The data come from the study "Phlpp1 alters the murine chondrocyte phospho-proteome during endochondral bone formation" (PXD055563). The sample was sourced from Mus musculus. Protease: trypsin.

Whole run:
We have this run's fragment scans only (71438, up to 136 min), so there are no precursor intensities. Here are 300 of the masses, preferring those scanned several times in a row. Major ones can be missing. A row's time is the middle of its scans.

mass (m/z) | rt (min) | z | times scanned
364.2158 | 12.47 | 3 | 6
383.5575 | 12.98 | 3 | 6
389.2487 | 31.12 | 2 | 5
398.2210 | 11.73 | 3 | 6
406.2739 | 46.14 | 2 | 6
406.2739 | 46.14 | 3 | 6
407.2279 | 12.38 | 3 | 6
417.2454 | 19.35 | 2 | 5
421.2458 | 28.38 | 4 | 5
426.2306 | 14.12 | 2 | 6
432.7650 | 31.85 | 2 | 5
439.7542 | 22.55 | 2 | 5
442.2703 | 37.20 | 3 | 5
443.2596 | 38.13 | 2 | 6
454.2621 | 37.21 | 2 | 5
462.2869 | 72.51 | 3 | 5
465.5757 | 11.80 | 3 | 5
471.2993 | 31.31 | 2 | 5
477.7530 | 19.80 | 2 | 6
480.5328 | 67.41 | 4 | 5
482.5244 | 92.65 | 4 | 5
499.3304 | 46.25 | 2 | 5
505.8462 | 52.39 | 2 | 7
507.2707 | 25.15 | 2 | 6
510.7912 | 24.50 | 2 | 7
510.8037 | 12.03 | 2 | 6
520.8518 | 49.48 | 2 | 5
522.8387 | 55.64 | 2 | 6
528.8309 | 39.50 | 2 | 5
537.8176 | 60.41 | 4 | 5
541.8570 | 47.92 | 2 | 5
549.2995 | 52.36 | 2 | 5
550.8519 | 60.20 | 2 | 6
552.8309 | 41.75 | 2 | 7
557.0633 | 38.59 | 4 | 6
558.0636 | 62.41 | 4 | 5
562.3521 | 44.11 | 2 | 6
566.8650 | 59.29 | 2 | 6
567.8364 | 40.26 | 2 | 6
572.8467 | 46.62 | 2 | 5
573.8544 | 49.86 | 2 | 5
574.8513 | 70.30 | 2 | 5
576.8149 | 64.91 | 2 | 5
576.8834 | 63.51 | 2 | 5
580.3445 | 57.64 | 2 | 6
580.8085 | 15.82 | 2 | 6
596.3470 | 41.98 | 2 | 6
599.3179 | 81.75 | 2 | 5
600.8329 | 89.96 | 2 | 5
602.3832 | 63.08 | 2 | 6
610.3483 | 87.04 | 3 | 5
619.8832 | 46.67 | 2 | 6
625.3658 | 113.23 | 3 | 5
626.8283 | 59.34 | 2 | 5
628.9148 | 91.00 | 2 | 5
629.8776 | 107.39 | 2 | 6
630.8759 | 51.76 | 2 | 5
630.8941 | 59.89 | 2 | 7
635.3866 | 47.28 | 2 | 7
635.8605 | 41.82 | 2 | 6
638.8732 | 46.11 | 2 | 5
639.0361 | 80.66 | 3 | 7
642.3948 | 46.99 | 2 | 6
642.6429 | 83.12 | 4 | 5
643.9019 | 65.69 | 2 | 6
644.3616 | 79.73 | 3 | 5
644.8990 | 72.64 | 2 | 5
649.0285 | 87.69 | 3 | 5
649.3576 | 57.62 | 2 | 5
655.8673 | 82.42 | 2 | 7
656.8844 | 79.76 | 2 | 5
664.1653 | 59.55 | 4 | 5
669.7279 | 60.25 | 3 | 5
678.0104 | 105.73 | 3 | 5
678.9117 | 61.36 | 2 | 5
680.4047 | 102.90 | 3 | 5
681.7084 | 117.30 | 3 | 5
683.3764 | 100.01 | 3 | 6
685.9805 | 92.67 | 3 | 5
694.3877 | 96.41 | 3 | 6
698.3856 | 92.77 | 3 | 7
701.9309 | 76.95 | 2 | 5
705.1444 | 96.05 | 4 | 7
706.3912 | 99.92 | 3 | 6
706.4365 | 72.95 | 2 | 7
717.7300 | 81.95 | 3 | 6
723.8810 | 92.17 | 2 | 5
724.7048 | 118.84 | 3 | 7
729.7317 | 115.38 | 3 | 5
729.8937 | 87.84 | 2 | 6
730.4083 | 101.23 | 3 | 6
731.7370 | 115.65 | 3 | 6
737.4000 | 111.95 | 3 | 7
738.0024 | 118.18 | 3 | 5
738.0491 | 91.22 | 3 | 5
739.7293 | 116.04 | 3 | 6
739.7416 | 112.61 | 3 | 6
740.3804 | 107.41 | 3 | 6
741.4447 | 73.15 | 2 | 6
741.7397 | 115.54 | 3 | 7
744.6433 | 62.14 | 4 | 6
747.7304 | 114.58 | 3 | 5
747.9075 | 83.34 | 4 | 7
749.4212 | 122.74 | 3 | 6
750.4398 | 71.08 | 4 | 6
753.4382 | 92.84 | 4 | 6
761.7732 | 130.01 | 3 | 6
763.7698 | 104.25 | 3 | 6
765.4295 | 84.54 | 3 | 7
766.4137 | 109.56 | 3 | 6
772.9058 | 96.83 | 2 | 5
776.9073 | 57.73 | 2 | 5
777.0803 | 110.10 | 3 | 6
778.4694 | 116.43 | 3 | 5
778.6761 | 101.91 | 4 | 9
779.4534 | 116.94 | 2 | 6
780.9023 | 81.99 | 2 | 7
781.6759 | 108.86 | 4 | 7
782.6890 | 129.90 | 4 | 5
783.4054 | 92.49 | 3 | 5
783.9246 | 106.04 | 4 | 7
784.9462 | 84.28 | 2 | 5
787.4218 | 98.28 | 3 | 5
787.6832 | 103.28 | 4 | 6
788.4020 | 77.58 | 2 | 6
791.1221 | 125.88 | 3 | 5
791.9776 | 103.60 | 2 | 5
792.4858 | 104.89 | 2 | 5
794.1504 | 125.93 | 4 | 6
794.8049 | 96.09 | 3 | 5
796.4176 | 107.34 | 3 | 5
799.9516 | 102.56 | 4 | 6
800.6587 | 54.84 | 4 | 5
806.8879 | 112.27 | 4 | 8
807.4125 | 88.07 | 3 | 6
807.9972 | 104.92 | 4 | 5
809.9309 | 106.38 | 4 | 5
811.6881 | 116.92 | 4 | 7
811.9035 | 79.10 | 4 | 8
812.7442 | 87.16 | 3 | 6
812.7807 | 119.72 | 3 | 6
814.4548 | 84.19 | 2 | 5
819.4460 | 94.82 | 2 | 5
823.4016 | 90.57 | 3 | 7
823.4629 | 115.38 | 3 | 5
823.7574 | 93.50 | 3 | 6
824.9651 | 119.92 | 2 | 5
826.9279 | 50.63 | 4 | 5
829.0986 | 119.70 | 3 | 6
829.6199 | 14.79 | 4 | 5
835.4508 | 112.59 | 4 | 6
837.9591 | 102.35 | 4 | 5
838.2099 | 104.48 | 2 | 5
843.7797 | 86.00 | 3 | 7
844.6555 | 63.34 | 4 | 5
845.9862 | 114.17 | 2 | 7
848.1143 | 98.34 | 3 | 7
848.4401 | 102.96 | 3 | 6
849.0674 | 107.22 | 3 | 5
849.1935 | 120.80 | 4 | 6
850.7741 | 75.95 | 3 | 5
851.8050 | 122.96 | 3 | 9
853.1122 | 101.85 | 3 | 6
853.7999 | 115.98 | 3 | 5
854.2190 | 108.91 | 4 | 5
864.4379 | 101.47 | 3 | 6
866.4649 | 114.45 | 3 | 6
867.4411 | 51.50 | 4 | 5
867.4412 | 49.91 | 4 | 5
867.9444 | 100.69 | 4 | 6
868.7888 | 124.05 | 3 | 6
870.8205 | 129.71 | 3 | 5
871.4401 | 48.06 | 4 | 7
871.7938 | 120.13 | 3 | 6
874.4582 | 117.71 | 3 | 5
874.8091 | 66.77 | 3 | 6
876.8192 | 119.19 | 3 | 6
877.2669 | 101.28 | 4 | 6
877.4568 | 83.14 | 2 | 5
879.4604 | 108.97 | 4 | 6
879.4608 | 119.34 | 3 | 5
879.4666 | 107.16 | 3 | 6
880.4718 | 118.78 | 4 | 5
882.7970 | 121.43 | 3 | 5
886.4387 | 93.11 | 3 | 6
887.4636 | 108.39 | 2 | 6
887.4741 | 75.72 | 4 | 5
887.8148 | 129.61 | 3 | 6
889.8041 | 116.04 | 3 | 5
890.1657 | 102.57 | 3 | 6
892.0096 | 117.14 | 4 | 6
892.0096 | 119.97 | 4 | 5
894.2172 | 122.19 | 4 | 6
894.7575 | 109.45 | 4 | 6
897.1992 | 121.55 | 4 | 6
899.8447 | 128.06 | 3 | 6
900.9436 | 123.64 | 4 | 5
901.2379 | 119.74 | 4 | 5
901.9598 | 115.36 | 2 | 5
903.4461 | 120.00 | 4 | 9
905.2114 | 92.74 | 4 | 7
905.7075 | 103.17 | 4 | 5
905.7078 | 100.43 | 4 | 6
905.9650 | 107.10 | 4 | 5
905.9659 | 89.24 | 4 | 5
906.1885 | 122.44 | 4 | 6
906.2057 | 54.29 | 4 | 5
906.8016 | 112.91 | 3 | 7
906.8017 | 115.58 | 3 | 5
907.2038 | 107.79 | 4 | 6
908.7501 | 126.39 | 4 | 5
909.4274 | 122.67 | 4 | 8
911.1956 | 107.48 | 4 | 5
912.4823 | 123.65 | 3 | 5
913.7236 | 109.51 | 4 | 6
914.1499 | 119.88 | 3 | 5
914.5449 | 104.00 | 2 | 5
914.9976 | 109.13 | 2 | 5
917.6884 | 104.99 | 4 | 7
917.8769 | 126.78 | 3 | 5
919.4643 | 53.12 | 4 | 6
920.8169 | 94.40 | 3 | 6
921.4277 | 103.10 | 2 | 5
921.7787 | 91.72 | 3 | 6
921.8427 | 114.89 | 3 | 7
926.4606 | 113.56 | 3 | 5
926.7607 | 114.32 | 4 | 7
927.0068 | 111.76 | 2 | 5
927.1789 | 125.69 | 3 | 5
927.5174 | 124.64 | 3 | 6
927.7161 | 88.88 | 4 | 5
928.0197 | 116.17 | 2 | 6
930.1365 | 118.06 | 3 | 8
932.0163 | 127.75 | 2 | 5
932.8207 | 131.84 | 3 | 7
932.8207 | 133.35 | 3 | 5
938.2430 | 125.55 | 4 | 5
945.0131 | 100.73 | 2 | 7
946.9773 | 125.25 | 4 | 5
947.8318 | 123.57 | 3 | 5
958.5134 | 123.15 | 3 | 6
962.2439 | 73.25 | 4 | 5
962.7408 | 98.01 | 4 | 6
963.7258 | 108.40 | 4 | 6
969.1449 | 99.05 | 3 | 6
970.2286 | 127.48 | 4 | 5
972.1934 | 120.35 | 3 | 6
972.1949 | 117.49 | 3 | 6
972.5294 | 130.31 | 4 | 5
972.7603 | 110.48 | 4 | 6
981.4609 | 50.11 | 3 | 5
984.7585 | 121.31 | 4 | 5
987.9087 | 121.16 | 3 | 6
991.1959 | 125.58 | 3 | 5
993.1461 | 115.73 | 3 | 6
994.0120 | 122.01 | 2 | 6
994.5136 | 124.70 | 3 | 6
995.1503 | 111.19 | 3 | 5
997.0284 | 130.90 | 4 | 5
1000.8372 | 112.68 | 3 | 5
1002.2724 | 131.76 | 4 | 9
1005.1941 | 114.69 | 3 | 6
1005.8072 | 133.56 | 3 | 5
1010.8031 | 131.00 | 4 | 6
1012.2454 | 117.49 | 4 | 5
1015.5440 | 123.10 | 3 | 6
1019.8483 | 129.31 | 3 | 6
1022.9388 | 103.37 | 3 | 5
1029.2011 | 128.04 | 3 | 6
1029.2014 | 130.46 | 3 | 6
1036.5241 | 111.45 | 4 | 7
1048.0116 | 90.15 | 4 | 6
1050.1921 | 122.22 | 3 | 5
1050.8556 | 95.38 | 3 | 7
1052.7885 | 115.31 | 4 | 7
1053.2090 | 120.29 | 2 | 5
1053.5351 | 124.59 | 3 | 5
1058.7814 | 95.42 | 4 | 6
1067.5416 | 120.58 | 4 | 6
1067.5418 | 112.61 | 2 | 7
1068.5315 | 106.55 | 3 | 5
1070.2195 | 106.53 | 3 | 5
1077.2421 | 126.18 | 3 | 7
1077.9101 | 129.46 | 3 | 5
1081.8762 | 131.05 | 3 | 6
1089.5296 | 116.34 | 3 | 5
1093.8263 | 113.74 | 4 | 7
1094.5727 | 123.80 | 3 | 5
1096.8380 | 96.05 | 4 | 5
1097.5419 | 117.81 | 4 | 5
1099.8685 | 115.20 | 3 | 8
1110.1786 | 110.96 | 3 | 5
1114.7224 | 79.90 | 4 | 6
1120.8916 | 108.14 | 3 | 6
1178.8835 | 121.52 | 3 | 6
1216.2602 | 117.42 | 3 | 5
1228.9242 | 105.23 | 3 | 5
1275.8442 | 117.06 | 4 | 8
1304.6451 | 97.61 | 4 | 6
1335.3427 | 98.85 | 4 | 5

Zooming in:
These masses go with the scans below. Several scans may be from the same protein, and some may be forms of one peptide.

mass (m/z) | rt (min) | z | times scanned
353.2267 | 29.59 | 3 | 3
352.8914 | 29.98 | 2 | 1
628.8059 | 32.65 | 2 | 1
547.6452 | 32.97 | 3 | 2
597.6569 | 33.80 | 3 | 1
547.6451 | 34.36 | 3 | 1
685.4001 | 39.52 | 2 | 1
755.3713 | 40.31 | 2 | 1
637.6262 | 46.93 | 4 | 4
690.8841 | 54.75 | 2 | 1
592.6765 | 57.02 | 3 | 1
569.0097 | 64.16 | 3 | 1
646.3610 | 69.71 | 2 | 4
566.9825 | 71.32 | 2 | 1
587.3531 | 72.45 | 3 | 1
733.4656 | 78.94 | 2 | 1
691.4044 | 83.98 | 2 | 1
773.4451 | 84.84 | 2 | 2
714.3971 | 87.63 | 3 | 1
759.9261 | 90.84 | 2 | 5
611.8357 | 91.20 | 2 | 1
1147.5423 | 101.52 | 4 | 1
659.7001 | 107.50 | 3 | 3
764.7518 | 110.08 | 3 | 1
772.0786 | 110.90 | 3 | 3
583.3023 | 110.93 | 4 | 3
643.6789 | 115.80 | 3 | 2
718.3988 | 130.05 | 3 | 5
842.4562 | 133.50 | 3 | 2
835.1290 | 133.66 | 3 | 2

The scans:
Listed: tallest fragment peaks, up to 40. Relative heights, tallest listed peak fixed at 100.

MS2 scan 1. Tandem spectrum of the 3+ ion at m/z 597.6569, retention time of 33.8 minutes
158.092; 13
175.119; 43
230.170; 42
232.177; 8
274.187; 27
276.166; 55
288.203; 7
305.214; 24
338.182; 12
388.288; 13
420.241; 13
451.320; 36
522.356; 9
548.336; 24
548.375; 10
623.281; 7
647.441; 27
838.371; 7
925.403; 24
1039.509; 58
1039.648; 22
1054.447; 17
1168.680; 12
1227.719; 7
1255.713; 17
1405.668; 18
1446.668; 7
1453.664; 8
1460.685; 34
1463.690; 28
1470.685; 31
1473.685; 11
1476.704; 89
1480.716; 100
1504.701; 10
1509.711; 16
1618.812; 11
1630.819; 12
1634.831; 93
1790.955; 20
ID: (tmtpro)-K(tmtpro)ESTNSMETR (prob. 99%)
Protein: Prefoldin subunit 3 (Vbp1, P61759)
Fragment matches: y1-17 (158.092), y1 (175.119), y2 (276.166), cleaved tag (305.214), y5 (623.281), y7 (838.371), y8 (925.403), y9 (1054.447), b5 (1168.680), a6 (1227.719), b6 (1255.713), p (1790.955)

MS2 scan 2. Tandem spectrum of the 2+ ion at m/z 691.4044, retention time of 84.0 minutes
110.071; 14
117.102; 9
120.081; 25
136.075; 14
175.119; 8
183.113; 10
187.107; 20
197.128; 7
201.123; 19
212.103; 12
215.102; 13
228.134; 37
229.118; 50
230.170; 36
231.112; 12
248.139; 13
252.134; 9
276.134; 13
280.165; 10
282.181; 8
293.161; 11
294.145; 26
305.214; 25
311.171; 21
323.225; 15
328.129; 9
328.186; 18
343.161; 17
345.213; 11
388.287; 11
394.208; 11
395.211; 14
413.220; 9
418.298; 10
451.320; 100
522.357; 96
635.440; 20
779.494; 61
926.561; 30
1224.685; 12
ID: LDVQFSGLAK(tmtpro) (prob. 99%)
Protein: Filamin-A (Flna, Q8BTM8)
Fragment matches: imm F (120.081), int. DV-28 (187.107), a2 (201.123), int. DV (215.102), int. VQ (228.134), b2 (229.118), int. QF-28 (248.139), int. QF (276.134), cleaved tag (305.214), b3 (328.186), int. DVQ (343.161), y1 (451.320), y2 (522.357), y3 (635.440), y5 (779.494), y6 (926.561)

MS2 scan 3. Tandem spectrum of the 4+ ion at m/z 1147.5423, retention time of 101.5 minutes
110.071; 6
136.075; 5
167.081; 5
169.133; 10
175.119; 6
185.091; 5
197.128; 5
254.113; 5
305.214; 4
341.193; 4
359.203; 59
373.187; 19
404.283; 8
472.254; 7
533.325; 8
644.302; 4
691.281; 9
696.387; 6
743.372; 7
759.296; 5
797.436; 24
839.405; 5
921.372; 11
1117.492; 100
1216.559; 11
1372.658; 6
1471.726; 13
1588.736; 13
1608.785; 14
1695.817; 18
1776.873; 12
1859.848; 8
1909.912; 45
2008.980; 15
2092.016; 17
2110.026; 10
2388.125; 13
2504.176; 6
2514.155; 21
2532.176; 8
ID: (tmtpro)-VEYTPYEEGVHSVDVTYDGSPVPSSPFQVPVTEGC(cam)DPSR (prob. 99%)
Protein: Filamin-A (Flna, Q8BTM8)
Fragment matches: imm H (110.071), imm Y (136.075), int. SP-18 (167.081), int. PV-28 (169.133), y1 (175.119), int. SP (185.091), int. PV (197.128), cleaved tag (305.214), y3-18 (341.193), y3 (359.203), int. PFQ (373.187), b1 (404.283), int. PFQV (472.254), b2 (533.325), int. PSSPFQ (644.302), y6 (691.281), b3 (696.387), b4 (797.436), b12-18(2+) (839.405), y8 (921.372), y10 (1117.492), y11 (1216.559), b9 (1372.658), b10 (1471.726), y14 (1588.736), b11 (1608.785), b12 (1695.817), b13-18 (1776.873), y17 (1859.848), b14 (1909.912), b15 (2008.980), b16-18 (2092.016), b16 (2110.026), b18 (2388.125), a20 (2504.176), b20-18 (2514.155), b20 (2532.176)

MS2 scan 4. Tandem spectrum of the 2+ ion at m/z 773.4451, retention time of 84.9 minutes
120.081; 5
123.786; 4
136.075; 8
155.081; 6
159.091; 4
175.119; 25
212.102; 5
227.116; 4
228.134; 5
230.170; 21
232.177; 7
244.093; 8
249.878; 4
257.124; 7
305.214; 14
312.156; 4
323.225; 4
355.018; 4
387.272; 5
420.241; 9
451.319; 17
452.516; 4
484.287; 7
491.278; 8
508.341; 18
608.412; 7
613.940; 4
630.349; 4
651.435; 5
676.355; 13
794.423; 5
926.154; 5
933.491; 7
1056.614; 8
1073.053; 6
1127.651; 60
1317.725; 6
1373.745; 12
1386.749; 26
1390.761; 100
ID: no peptide assigned

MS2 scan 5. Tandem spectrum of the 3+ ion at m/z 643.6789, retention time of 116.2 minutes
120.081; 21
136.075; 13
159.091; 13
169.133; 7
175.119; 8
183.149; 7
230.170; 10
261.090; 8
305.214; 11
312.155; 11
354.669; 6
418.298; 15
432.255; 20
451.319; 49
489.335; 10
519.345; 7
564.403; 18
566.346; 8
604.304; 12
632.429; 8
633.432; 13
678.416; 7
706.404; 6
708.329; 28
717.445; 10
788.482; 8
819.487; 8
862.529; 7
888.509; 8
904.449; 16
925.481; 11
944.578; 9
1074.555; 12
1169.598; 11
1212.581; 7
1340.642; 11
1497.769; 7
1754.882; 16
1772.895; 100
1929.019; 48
ID: (tmtpro)-LAVEALSSLDGDLSGR with a sodium ion in place of a proton (+21.982 Da) (unlocalised) (prob. 40%)
Protein: Creatine kinase B-type (Ckb, Q04447), if the peptide is right
Fragment matches: y1 (175.119), cleaved tag (305.214), b1 (418.298), y4 (432.255), b2 (489.335), y6 (604.304), b4 (717.445), b5 (788.482), y12 (1212.581), b12 (1497.769), p (1929.019)

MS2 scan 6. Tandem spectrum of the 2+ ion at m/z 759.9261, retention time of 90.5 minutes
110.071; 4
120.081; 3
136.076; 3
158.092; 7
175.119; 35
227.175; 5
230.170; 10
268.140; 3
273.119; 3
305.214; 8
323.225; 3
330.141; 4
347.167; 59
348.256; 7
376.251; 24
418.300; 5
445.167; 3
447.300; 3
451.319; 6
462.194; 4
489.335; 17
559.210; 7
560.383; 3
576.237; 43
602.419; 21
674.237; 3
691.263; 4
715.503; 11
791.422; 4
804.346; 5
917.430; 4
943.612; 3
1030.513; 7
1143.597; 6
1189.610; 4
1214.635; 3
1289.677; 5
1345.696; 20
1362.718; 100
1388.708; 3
ID: (tmtpro)-AILILDNDGDR (prob. 99%)
Protein: Coatomer subunit zeta-1 (Copz1, P61924)
Fragment matches: y1-17 (158.092), y1 (175.119), int. IL (227.175), y2-17 (273.119), cleaved tag (305.214), y3-17 (330.141), y3 (347.167), a1 (348.256), b1 (376.251), y4-17 (445.167), y4 (462.194), b2 (489.335), y5-17 (559.210), y5 (576.237), b3 (602.419), y6-17 (674.237), y6 (691.263), b4 (715.503), y7 (804.346), y8 (917.430), b6 (943.612), y9 (1030.513), y10 (1143.597)

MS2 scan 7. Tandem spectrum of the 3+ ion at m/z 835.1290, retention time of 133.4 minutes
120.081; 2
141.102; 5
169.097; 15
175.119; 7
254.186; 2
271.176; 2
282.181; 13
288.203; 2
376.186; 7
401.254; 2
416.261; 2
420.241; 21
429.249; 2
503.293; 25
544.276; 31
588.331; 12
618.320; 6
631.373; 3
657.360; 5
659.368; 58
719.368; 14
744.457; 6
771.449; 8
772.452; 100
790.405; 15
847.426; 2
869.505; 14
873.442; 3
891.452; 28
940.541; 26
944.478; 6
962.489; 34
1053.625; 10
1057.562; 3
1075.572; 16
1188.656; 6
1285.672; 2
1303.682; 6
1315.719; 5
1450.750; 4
ID: (tmtpro)-DPAALPALFDLLATATDSQIR (prob. 99%)
Protein: Importin-4 (Ipo4, Q8VI75)
Fragment matches: imm F (120.081), int. PA-28 (141.102), int. PA (169.097), y1 (175.119), y2-17 (271.176), int. ALP (282.181), y2 (288.203), int. LFD (376.186), y3 (416.261), b1 (420.241), int. PALF (429.249), y4 (503.293), int. PALFD (544.276), b3 (588.331), y5 (618.320), a4 (631.373), int. PALFDL (657.360), b4 (659.368), y6 (719.368), a5 (744.457), b5 (772.452), y7 (790.405), b6 (869.505), y8-18 (873.442), y8 (891.452), b7 (940.541), y9-18 (944.478), y9 (962.489), b8 (1053.625), y10-18 (1057.562), y10 (1075.572), y11 (1188.656), y12-18 (1285.672), y12 (1303.682), b10 (1315.719), y13 (1450.750)

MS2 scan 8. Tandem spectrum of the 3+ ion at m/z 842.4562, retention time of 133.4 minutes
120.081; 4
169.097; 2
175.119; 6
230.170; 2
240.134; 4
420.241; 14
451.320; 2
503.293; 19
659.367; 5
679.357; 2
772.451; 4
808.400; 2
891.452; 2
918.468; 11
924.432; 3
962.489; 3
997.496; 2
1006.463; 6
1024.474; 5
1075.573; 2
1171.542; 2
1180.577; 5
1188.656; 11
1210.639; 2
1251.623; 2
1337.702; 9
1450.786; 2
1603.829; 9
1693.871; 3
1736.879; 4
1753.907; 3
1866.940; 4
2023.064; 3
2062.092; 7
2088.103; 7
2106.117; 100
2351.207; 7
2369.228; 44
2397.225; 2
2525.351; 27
ID: (tmtpro)-DPAALPALFDLLATATDSQIR plus a sodium ion in place of a proton (+21.982 Da), site not determined (prob. 40%)
Protein: Importin-4 (Ipo4, Q8VI75), if the peptide is right
Fragment matches: imm F (120.081), int. PA (169.097), y1 (175.119), int. PAA (240.134), b1 (420.241), y4 (503.293), b4 (659.367), b5 (772.451), y8 (891.452), y9 (962.489), y10 (1075.573), y11 (1188.656), b10 (1337.702), b11 (1450.786), y16-17 (1736.879), y16 (1753.907), b17 (2023.064), y20-18 (2088.103), y20 (2106.117), p (2525.351)

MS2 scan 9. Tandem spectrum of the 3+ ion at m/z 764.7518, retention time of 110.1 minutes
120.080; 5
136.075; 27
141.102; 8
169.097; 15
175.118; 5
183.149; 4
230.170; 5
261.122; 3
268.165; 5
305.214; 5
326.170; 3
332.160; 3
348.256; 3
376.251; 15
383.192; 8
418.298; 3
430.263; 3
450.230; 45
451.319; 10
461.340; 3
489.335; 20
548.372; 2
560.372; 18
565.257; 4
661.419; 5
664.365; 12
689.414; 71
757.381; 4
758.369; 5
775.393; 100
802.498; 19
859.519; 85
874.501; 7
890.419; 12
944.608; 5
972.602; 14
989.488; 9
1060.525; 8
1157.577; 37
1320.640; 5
ID: (tmtpro)-AIAELGIYPAVDPLDSTSR (prob. 99%)
Protein: ATP synthase F(1) complex catalytic subunit beta, mitochondrial (Atp5f1b, P56480)
Fragment matches: imm Y (136.075), int. PA-28 (141.102), int. PA (169.097), y1 (175.118), int. YP (261.122), int. PAV (268.165), cleaved tag (305.214), int. DPL (326.170), int. YPA (332.160), a1 (348.256), b1 (376.251), int. PAVD (383.192), y4 (450.230), a2 (461.340), b2 (489.335), b3 (560.372), y5 (565.257), a4 (661.419), b4 (689.414), y7-18 (757.381), y7-17 (758.369), y7 (775.393), b5 (802.498), b6 (859.519), y8 (890.419), a7 (944.608), b7 (972.602), y9 (989.488), y10 (1060.525), y11 (1157.577), y12 (1320.640)

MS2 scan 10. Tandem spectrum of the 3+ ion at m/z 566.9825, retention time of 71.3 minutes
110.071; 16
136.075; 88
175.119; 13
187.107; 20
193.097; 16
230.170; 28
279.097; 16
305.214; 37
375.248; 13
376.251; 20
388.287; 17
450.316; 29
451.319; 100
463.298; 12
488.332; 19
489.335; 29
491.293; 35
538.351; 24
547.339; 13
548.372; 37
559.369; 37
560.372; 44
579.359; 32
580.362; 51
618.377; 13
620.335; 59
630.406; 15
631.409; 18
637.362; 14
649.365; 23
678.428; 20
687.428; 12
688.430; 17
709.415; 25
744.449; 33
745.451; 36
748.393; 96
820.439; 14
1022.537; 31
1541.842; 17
ID: (tmtpro)-WEQIEGNSK(tmtpro) (prob. 99%)
Protein: Polypeptide N-acetylgalactosaminyltransferase 2 (Galnt2, Q6PB93)
Fragment matches: cleaved tag (305.214), y1 (451.319), a1 (463.298), b1 (491.293), y2 (538.351), b2 (620.335), y4 (709.415), b3 (748.393), y5-18 (820.439)

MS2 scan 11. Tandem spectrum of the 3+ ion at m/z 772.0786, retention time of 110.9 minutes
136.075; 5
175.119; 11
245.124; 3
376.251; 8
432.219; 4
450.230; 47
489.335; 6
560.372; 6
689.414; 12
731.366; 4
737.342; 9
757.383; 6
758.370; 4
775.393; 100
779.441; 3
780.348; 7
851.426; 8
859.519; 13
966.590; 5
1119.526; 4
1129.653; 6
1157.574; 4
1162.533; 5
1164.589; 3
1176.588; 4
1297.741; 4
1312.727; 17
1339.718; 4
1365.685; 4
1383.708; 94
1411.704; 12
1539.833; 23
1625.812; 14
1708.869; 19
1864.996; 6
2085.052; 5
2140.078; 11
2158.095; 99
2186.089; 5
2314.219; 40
ID: no reliable match

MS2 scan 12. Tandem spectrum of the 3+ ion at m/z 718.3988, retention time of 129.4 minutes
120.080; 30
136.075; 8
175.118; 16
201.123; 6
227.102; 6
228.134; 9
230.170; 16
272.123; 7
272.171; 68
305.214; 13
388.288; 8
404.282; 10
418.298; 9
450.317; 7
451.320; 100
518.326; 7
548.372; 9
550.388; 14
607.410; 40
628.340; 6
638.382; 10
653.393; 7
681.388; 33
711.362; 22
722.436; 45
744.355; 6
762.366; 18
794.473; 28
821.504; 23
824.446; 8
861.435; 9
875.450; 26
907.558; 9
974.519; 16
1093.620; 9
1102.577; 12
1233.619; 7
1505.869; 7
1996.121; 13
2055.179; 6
ID: LGFSEVELVQMVVDGVK(tmtpro) (prob. 99%)
Protein: Creatine kinase B-type (Ckb, Q04447)
Fragment matches: imm F (120.080), int. VQ (228.134), int. VDG (272.123), cleaved tag (305.214), y1 (451.320), y2 (550.388), y3 (607.410), y4 (722.436), b7-18 (744.355), b7 (762.366), y5 (821.504), b8 (875.450), b9 (974.519), b10 (1102.577), b11 (1233.619)

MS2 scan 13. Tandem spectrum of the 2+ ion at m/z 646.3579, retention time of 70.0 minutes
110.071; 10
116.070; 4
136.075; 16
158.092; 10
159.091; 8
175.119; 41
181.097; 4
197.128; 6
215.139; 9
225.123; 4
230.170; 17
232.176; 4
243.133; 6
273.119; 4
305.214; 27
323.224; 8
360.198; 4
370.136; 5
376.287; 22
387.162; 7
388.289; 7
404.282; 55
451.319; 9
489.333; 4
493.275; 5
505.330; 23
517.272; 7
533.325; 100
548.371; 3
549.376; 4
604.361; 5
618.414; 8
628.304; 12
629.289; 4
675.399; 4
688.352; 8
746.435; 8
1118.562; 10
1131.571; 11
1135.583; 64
ID: (tmtpro)-GIEAAWAGGR (prob. 99%)
Protein: Methyltransferase HEMK2 (Hemk2, Q6SKR2)
Fragment matches: y1-17 (158.092), imm W (159.091), y1 (175.119), cleaved tag (305.214), y4 (360.198), b3 (604.361), b4 (675.399), y7 (688.352), b5 (746.435)

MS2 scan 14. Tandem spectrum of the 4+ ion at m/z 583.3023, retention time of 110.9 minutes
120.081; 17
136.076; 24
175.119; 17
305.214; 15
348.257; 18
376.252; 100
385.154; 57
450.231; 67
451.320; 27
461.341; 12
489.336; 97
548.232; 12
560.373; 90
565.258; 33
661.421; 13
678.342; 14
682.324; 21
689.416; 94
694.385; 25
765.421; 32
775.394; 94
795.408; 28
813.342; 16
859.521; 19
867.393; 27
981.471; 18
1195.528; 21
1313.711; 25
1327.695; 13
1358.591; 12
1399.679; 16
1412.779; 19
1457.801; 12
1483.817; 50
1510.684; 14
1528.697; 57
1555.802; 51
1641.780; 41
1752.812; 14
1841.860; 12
Relative to scan 9, this peptide measures about 37.95 Da heavier. The peaks in common include that scan's b2, b3, b4, b6, y1, y4, y5 and y7. Moved by the same mass: that scan's y11 to 1195.528, y12 to 1358.591.
ID: (tmtpro)-AIAELGIYPAVDPLDSTSR and a calcium ion in place of two protons (+37.947 Da), position not fixed by the fragments (prob. 90%)
Protein: ATP synthase F(1) complex catalytic subunit beta, mitochondrial (Atp5f1b, P56480)
Fragment matches: imm Y (136.076), y1 (175.119), cleaved tag (305.214), a1 (348.257), b1 (376.252), y4 (450.231), a2 (461.341), b2 (489.336), y5-17 (548.232), b3 (560.373), y5 (565.258), a4 (661.421), y6 (678.342), b4 (689.416), y7 (775.394), b6 (859.521), y11 (1195.528), y12 (1358.591), y14-18 (1510.684), y14 (1528.697), b12 (1555.802), y15 (1641.780), y16-18 (1752.812), y17 (1841.860)

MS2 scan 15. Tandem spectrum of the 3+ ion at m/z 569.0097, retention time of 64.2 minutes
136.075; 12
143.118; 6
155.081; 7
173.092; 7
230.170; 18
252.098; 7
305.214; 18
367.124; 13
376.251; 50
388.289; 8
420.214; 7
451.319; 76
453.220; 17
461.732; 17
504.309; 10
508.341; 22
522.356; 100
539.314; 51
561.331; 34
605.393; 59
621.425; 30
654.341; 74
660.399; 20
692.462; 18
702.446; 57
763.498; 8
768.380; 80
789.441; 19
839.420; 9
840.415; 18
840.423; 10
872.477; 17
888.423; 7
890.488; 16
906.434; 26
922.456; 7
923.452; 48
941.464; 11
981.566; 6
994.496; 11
ID: (tmtpro)-AQGVETLPPGK(tmtpro) (prob. 99%)
Protein: Polypeptide N-acetylgalactosaminyltransferase 2 (Galnt2, Q6PB93)
Fragment matches: cleaved tag (305.214), b1 (376.251), y1 (451.319), b2 (504.309), y2 (508.341), b3 (561.331), y3 (605.393), b4 (660.399), y4 (702.446), b5 (789.441), b6-18 (872.477), b6 (890.488)

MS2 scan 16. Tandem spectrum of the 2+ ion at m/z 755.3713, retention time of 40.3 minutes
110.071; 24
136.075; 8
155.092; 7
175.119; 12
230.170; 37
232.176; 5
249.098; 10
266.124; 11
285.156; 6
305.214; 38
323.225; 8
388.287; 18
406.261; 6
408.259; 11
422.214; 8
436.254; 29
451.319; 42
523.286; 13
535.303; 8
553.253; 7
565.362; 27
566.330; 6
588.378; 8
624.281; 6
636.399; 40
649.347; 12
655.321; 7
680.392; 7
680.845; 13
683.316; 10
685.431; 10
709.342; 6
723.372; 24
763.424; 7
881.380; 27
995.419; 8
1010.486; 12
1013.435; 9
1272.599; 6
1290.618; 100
ID: (tmtpro)-MSC(cam)M(ox)DNK(tmtpro) (prob. 99%)
Protein: Filamin-A (Flna, Q8BTM8)
Fragment matches: cleaved tag (305.214), a1 (408.259), b1 (436.254), y1 (451.319), b2 (523.286), y2 (565.362), a3 (655.321), y3 (680.392), b3 (683.316), p-64(2+) (723.372), y4-64 (763.424), b5-64 (881.380), b6-64 (995.419), y6-64 (1010.486)

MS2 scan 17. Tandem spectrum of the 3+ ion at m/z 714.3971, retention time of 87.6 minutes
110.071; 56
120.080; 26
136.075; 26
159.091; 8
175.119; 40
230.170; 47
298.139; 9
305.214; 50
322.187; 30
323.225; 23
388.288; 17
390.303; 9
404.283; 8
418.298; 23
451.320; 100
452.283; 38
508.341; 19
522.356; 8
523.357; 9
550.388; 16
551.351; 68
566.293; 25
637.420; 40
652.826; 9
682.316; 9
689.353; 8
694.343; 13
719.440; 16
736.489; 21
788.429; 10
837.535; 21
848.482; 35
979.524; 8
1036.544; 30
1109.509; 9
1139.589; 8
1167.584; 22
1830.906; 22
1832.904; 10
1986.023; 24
ID: (tmtpro)-FVPAEMGMHTVSVK(tmtpro) (prob. 99%)
Protein: Filamin-A (Flna, Q8BTM8)
Fragment matches: imm H (110.071), imm F (120.080), int. PAE (298.139), cleaved tag (305.214), y1 (451.320), b1 (452.283), a2 (523.357), y2 (550.388), b2 (551.351), y3 (637.420), b9(2+) (652.826), b10-18(2+) (694.343), b4 (719.440), y4 (736.489), y5 (837.535), b5 (848.482), b6 (979.524), b7 (1036.544), a8 (1139.589), b8 (1167.584)

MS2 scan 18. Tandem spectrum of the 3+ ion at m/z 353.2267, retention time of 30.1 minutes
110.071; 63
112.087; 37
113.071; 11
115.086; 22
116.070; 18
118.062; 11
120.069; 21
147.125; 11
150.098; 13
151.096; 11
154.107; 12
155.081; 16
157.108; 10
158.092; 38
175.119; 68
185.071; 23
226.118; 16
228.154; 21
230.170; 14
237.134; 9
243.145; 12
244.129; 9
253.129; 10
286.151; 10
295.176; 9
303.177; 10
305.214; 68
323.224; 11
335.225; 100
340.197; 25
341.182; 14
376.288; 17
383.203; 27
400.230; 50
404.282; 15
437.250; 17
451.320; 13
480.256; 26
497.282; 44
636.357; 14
ID: (tmtpro)-VRPGPAR selected as M+1 (prob. 75%); else (tmtpro)-VRPPGAR selected as M+1 (prob. 20%)
The peaks leave doubt about the order of one residue pair.
Protein: Arylsulfatase (Sulf2, Q6ZPV3), if the peptide is right
Fragment matches (top candidate): imm R-17 (112.087), y1-18 (157.108), y1-17 (158.092), y1 (175.119), int. GPA (226.118), cleaved tag (305.214), a1 (376.288), y4-17 (383.203), y4 (400.230), b1 (404.282), y5-17 (480.256), y5 (497.282), y6-17 (636.357)

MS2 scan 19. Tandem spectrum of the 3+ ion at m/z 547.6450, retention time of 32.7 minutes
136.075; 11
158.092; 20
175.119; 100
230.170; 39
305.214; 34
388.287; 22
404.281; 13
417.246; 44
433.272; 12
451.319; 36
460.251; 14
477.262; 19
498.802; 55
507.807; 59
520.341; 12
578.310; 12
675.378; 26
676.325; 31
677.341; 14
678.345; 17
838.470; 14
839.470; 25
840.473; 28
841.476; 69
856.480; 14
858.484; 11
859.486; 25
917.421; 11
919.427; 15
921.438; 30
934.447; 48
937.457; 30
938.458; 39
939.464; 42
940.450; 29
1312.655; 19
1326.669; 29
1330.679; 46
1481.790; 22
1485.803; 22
ID: unknown

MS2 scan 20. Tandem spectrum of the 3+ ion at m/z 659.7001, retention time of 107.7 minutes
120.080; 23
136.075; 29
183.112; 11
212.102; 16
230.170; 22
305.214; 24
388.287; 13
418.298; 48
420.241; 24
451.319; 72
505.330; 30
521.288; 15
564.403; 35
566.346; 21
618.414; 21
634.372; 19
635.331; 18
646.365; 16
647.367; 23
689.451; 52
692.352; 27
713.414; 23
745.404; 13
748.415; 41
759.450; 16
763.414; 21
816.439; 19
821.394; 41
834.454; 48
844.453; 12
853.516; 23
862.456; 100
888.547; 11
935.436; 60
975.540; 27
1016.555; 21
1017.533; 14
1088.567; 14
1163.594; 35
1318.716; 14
ID: (tmtpro)-LEESAVTVMFDK(tmtpro) (prob. 99%)
Protein: Methionine adenosyltransferase 2 subunit beta (Mat2b, Q99LB6)
Fragment matches: imm F (120.080), cleaved tag (305.214), b1 (418.298), y1 (451.319), y2 (566.346), y3 (713.414), b4-18 (745.404), b4 (763.414), b5-18 (816.439), b5 (834.454), y4 (844.453), b7-18 (1016.555)

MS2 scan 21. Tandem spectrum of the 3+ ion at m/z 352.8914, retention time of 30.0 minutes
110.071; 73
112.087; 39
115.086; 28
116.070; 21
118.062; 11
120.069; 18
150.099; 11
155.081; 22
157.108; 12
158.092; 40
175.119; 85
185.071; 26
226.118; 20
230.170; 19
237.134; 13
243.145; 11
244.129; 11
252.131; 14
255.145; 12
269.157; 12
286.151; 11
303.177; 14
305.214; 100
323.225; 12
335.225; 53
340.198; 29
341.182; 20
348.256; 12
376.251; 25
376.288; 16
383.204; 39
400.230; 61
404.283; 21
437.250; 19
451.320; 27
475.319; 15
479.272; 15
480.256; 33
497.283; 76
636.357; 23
ID: (tmtpro)-VRPGPAR (prob. 80%); else (tmtpro)-VRPPGAR (prob. 20%)
The peaks leave doubt about the order of one residue pair.
Protein: Arylsulfatase (Sulf2, Q6ZPV3), if the peptide is right
Fragment matches (top candidate): imm R-17 (112.087), y1-18 (157.108), y1-17 (158.092), y1 (175.119), int. GPA (226.118), cleaved tag (305.214), a1 (376.288), y4-17 (383.204), y4 (400.230), b1 (404.283), y5-17 (480.256), y5 (497.283), y6-17 (636.357)

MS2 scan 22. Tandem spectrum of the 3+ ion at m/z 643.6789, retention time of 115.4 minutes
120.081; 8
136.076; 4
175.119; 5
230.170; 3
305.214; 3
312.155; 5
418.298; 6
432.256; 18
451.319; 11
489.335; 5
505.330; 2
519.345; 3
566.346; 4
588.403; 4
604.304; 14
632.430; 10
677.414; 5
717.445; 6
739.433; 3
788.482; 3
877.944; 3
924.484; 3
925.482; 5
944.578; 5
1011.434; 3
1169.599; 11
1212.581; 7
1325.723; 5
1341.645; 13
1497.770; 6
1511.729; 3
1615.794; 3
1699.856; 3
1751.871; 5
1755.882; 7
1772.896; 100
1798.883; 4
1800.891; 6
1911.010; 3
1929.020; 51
ID: unassigned

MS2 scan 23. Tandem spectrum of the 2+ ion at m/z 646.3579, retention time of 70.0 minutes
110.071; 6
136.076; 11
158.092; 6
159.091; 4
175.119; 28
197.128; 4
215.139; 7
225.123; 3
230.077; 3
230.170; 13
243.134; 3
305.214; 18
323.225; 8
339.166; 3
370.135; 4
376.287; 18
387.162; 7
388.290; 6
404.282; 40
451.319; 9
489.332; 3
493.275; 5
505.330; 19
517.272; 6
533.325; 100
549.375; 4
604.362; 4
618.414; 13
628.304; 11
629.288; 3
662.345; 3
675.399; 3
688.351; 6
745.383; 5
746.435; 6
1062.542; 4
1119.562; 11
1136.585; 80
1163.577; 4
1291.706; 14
Same precursor as scan 13 and at about the same time. The peaks in common include that scan's b3, b4, b5, y1 and y7.
ID: (tmtpro)-GIEAAWAGGR (prob. 90%)
Protein: Methyltransferase HEMK2 (Hemk2, Q6SKR2)
Fragment matches: y1-17 (158.092), imm W (159.091), y1 (175.119), cleaved tag (305.214), b3 (604.362), b4 (675.399), y7 (688.351), b5 (746.435), p (1291.706)

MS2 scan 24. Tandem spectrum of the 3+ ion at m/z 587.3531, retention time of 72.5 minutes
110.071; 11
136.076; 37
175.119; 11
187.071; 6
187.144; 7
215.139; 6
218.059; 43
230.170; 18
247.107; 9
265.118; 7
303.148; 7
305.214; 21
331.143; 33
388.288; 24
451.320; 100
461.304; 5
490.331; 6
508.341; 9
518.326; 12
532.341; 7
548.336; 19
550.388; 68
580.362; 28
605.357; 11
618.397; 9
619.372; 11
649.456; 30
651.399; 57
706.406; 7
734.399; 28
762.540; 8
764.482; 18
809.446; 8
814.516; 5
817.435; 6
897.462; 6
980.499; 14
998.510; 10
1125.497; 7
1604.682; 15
ID: DK(tmtpro)GEYTLVVK(tmtpro) (prob. 99%)
Protein: Filamin-A (Flna, Q8BTM8)
Fragment matches: imm Y (136.076), int. GE (187.071), int. TL-28 (187.144), int. TL (215.139), int. YT-18 (247.107), int. YT (265.118), cleaved tag (305.214), y1 (451.320), int. K(tmtpro)G (490.331), b2 (548.336), y2 (550.388), b3 (605.357), int. K(tmtpro)GE (619.372), y3 (649.456), a4 (706.406), b4 (734.399), y4 (762.540), b5 (897.462), b6-18 (980.499), b6 (998.510)

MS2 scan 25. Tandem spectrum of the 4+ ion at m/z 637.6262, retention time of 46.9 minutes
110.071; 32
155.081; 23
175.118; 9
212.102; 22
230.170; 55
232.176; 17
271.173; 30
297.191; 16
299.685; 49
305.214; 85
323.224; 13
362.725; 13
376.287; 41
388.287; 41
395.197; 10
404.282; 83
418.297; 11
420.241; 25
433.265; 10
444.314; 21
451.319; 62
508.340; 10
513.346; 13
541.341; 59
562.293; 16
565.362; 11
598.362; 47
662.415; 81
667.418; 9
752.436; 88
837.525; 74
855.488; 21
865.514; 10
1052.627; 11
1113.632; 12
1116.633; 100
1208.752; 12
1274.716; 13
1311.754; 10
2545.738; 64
ID: (tmtpro)-VHGPGIQSGTTNK(tmtpro)PNK(tmtpro) (prob. 99%)
Protein: Filamin-A (Flna, Q8BTM8)
Fragment matches: imm H (110.071), int. GP (155.081), int. PN (212.102), b2(2+) (271.173), b3(2+) (299.685), cleaved tag (305.214), a1 (376.287), b1 (404.282), b6(2+) (433.265), y1 (451.319), a2 (513.346), b2 (541.341), y2 (565.362), b3 (598.362), y3 (662.415), b5 (752.436), a6 (837.525), b6 (865.514), y5 (1208.752)

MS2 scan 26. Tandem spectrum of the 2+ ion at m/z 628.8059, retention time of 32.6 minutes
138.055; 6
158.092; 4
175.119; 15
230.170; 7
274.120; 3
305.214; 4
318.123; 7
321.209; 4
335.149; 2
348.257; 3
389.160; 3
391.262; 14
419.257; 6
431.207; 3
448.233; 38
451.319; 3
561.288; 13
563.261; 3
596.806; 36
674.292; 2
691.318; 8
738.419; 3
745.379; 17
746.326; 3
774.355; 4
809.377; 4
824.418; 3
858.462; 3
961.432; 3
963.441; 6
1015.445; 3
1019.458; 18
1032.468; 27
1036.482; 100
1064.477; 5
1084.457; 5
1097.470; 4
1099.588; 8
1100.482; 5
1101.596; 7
ID: (tmtpro)-NM(ox)GADLC(cam)R (prob. 99%)
Protein: Procollagen-lysine,2-oxoglutarate 5-dioxygenase 1 (Plod1, Q9R0E2)
Fragment matches: y1-17 (158.092), y1 (175.119), cleaved tag (305.214), y2-17 (318.123), y2 (335.149), a1 (391.262), b1 (419.257), y3-17 (431.207), y3 (448.233), y4 (563.261), p-64(2+) (596.806), y6-17 (674.292), y6 (691.318), b5-64 (745.379), y7-64 (774.355), b5 (809.377), b6-64 (858.462), b7-18 (1064.477)

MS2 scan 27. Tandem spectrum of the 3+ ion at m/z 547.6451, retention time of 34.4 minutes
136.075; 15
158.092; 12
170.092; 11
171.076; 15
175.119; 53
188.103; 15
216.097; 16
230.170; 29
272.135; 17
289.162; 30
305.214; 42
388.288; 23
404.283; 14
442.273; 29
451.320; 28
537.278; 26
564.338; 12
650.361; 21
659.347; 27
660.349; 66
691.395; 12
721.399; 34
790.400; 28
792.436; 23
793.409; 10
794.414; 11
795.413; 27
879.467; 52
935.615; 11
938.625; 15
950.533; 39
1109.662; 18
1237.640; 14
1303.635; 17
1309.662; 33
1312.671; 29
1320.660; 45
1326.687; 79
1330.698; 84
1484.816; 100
ID: (tmtpro)-VTAN(deam)NDK(tmtpro)NR (prob. 98%)
Protein: Filamin-A (Flna, Q8BTM8)
Fragment matches: y1-17 (158.092), y1 (175.119), y2-17 (272.135), y2 (289.162), cleaved tag (305.214), b1 (404.283), b4 (691.395), y5 (950.533), y8 (1237.640)

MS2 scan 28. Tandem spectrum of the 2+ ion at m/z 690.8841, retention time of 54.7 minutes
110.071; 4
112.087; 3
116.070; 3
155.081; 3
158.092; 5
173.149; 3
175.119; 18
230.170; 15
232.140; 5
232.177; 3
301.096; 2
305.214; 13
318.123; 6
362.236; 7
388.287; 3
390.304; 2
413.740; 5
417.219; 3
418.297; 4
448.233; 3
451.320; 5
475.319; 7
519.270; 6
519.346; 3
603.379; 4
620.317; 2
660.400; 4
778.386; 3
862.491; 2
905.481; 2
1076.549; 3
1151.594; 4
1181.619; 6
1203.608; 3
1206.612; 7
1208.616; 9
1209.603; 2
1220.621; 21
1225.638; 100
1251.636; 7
ID: (tmtpro)-GLQGTTALC(cam)R (prob. 99%)
Protein: Methyltransferase HEMK2 (Hemk2, Q6SKR2)
Fragment matches: imm R-17 (112.087), y1-17 (158.092), y1 (175.119), cleaved tag (305.214), y2-17 (318.123), b1 (362.236), y3 (448.233), b2 (475.319), y4 (519.270), b3 (603.379), y5 (620.317), b4 (660.400), y7 (778.386), b6 (862.491)

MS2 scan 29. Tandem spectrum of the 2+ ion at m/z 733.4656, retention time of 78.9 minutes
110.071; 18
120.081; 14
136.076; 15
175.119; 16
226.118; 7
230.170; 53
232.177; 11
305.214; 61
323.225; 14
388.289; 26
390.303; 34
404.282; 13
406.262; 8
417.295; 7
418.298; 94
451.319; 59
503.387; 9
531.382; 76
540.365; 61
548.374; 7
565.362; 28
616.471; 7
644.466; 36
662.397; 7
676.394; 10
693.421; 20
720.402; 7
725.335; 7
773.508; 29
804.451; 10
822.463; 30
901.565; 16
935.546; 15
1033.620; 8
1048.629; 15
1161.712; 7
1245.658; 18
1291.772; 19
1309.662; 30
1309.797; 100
ID: (tmtpro)-LLIEQNK(tmtpro) (prob. 99%)
Protein: Procollagen-lysine,2-oxoglutarate 5-dioxygenase 1 (Plod1, Q9R0E2)
Fragment matches: cleaved tag (305.214), a1 (390.303), b1 (418.298), y1 (451.319), a2 (503.387), b2 (531.382), y2 (565.362), a3 (616.471), b3 (644.466), y3-17 (676.394), y3 (693.421), b4 (773.508), y4-18 (804.451), y4 (822.463), b5 (901.565), y5 (935.546), y6 (1048.629)

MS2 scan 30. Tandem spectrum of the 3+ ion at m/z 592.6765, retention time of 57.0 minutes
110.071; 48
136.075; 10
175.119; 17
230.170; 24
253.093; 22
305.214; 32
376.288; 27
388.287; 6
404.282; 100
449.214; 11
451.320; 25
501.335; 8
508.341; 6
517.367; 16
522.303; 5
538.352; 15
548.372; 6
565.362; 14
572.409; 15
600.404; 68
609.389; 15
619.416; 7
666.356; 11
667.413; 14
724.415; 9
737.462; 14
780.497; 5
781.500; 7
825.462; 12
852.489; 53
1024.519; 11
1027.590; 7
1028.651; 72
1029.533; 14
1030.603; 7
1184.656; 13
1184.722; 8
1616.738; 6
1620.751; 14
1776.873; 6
ID: (tmtpro)-VPVHDVTDASK(tmtpro) (prob. 99%)
Protein: Filamin-A (Flna, Q8BTM8)
Fragment matches: imm H (110.071), int. HD (253.093), cleaved tag (305.214), a1 (376.288), b1 (404.282), int. PVHD (449.214), y1 (451.320), b2 (501.335), y2 (538.352), a3 (572.409), b3 (600.404), y3 (609.389), y4 (724.415), b4 (737.462), y5 (825.462), b5 (852.489)

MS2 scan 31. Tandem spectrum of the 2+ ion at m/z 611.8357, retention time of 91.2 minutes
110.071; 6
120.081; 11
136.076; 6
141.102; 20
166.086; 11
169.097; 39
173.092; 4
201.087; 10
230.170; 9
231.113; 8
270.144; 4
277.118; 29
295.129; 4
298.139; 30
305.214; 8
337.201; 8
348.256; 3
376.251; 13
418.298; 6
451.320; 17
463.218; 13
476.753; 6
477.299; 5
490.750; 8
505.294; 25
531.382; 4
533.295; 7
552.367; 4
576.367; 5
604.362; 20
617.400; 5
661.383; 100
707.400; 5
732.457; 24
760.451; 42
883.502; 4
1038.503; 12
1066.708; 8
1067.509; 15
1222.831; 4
ID: (tmtpro)-AEVGVPAEF (prob. 99%)
Protein: Filamin-A (Flna, Q8BTM8)
Fragment matches: imm F (120.081), int. PA-28 (141.102), y1 (166.086), int. PA (169.097), int. AE-28 (173.092), int. AE (201.087), y2-18 (277.118), y2 (295.129), int. PAE (298.139), cleaved tag (305.214), a1 (348.256), b1 (376.251), y4 (463.218), a2 (477.299), b2 (505.294), a3 (576.367), b3 (604.362), b4 (661.383), a5 (732.457), b5 (760.451)

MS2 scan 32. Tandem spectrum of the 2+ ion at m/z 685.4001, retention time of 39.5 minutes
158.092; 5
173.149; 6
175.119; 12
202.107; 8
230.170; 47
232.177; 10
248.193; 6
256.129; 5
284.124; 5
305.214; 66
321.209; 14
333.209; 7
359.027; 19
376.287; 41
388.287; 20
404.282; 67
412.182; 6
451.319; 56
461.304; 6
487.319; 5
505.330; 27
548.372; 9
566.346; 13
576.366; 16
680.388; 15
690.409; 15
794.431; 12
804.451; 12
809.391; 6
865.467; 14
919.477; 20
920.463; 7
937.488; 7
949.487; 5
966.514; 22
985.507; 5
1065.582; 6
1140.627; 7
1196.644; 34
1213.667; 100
ID: (tmtpro)-VTANNDK(tmtpro) (prob. 99%)
Protein: Filamin-A (Flna, Q8BTM8)
Fragment matches: cleaved tag (305.214), a1 (376.287), b1 (404.282), y1 (451.319), b2-18 (487.319), b2 (505.330), a3 (548.372), y2 (566.346), b3 (576.366), y3 (680.388), b4 (690.409), y4 (794.431), b5 (804.451), y5 (865.467), b6 (919.477), y6-17 (949.487), y6 (966.514)

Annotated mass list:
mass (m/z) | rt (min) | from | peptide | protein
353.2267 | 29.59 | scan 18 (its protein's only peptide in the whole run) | (tmtpro)-VRPGPAR selected as M+1 (uncertain) | Sulf2, if the peptide is right (rests on one peptide)
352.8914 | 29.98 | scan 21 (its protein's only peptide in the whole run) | (tmtpro)-VRPGPAR (uncertain) | Sulf2, if the peptide is right (rests on one peptide)
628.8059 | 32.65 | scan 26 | (tmtpro)-NM(ox)GADLC(cam)R | Plod1
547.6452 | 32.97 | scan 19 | unassigned | -
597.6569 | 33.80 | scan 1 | (tmtpro)-K(tmtpro)ESTNSMETR | Vbp1
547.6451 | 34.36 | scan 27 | (tmtpro)-VTAN(deam)NDK(tmtpro)NR | Flna
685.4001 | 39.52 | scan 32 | (tmtpro)-VTANNDK(tmtpro) | Flna
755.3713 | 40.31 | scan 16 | (tmtpro)-MSC(cam)M(ox)DNK(tmtpro) | Flna
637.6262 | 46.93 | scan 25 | (tmtpro)-VHGPGIQSGTTNK(tmtpro)PNK(tmtpro) | Flna
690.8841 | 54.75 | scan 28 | (tmtpro)-GLQGTTALC(cam)R | Hemk2
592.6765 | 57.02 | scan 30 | (tmtpro)-VPVHDVTDASK(tmtpro) | Flna
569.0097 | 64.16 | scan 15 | (tmtpro)-AQGVETLPPGK(tmtpro) | Galnt2
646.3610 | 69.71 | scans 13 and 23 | (tmtpro)-GIEAAWAGGR | Hemk2
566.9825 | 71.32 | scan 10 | (tmtpro)-WEQIEGNSK(tmtpro) | Galnt2
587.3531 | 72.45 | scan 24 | DK(tmtpro)GEYTLVVK(tmtpro) | Flna
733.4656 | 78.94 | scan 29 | (tmtpro)-LLIEQNK(tmtpro) | Plod1
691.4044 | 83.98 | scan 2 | LDVQFSGLAK(tmtpro) | Flna
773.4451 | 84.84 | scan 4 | unassigned | -
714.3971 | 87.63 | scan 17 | (tmtpro)-FVPAEMGMHTVSVK(tmtpro) | Flna
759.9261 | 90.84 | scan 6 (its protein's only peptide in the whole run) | (tmtpro)-AILILDNDGDR | Copz1 (rests on one peptide)
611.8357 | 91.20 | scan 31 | (tmtpro)-AEVGVPAEF | Flna
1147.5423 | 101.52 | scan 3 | (tmtpro)-VEYTPYEEGVHSVDVTYDGSPVPSSPFQVPVTEGC(cam)DPSR | Flna
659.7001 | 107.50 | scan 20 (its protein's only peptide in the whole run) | (tmtpro)-LEESAVTVMFDK(tmtpro) | Mat2b (rests on one peptide)
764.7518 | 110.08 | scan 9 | (tmtpro)-AIAELGIYPAVDPLDSTSR | Atp5f1b
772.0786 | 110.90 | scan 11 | unassigned | -
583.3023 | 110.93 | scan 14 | (tmtpro)-AIAELGIYPAVDPLDSTSR with a calcium ion in place of two protons (+37.947 Da) (unlocalised) | Atp5f1b
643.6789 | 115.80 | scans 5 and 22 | (tmtpro)-LAVEALSSLDGDLSGR and a sodium ion in place of a proton (+21.982 Da), position not fixed by the fragments (only a guess) | Ckb, if the peptide is right
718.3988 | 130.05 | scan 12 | LGFSEVELVQMVVDGVK(tmtpro) | Ckb
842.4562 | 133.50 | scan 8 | (tmtpro)-DPAALPALFDLLATATDSQIR + a sodium ion in place of a proton (+21.982 Da) (site open) (only a guess) | Ipo4, if the peptide is right
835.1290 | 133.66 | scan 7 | (tmtpro)-DPAALPALFDLLATATDSQIR | Ipo4

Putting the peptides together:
- Scans 2, 3, 16, 17, 24, 25, 27, 30, 31 and 32: 10 peptides of Filamin-A (Flna, Q8BTM8). These scans cover residues 332-340, 907-916, 1319-1357, 1360-1375, 1400-1406, 1440-1450, 2202-2215, 2251-2259 and 2622-2631 of its 2647 residues.
- Scans 10 and 15: 2 peptides of Polypeptide N-acetylgalactosaminyltransferase 2 (Galnt2, Q6PB93). These scans cover residues 64-74 and 521-529 of its 570 residues.
- Scans 13, 23 and 28: 2 peptides of Methyltransferase HEMK2 (Hemk2, Q6SKR2). These scans cover residues 137-146 and 190-199 of its 214 residues.
- Scans 26 and 29: 2 peptides of Procollagen-lysine,2-oxoglutarate 5-dioxygenase 1 (Plod1, Q9R0E2). These scans cover residues 364-371 and 396-402 of its 728 residues.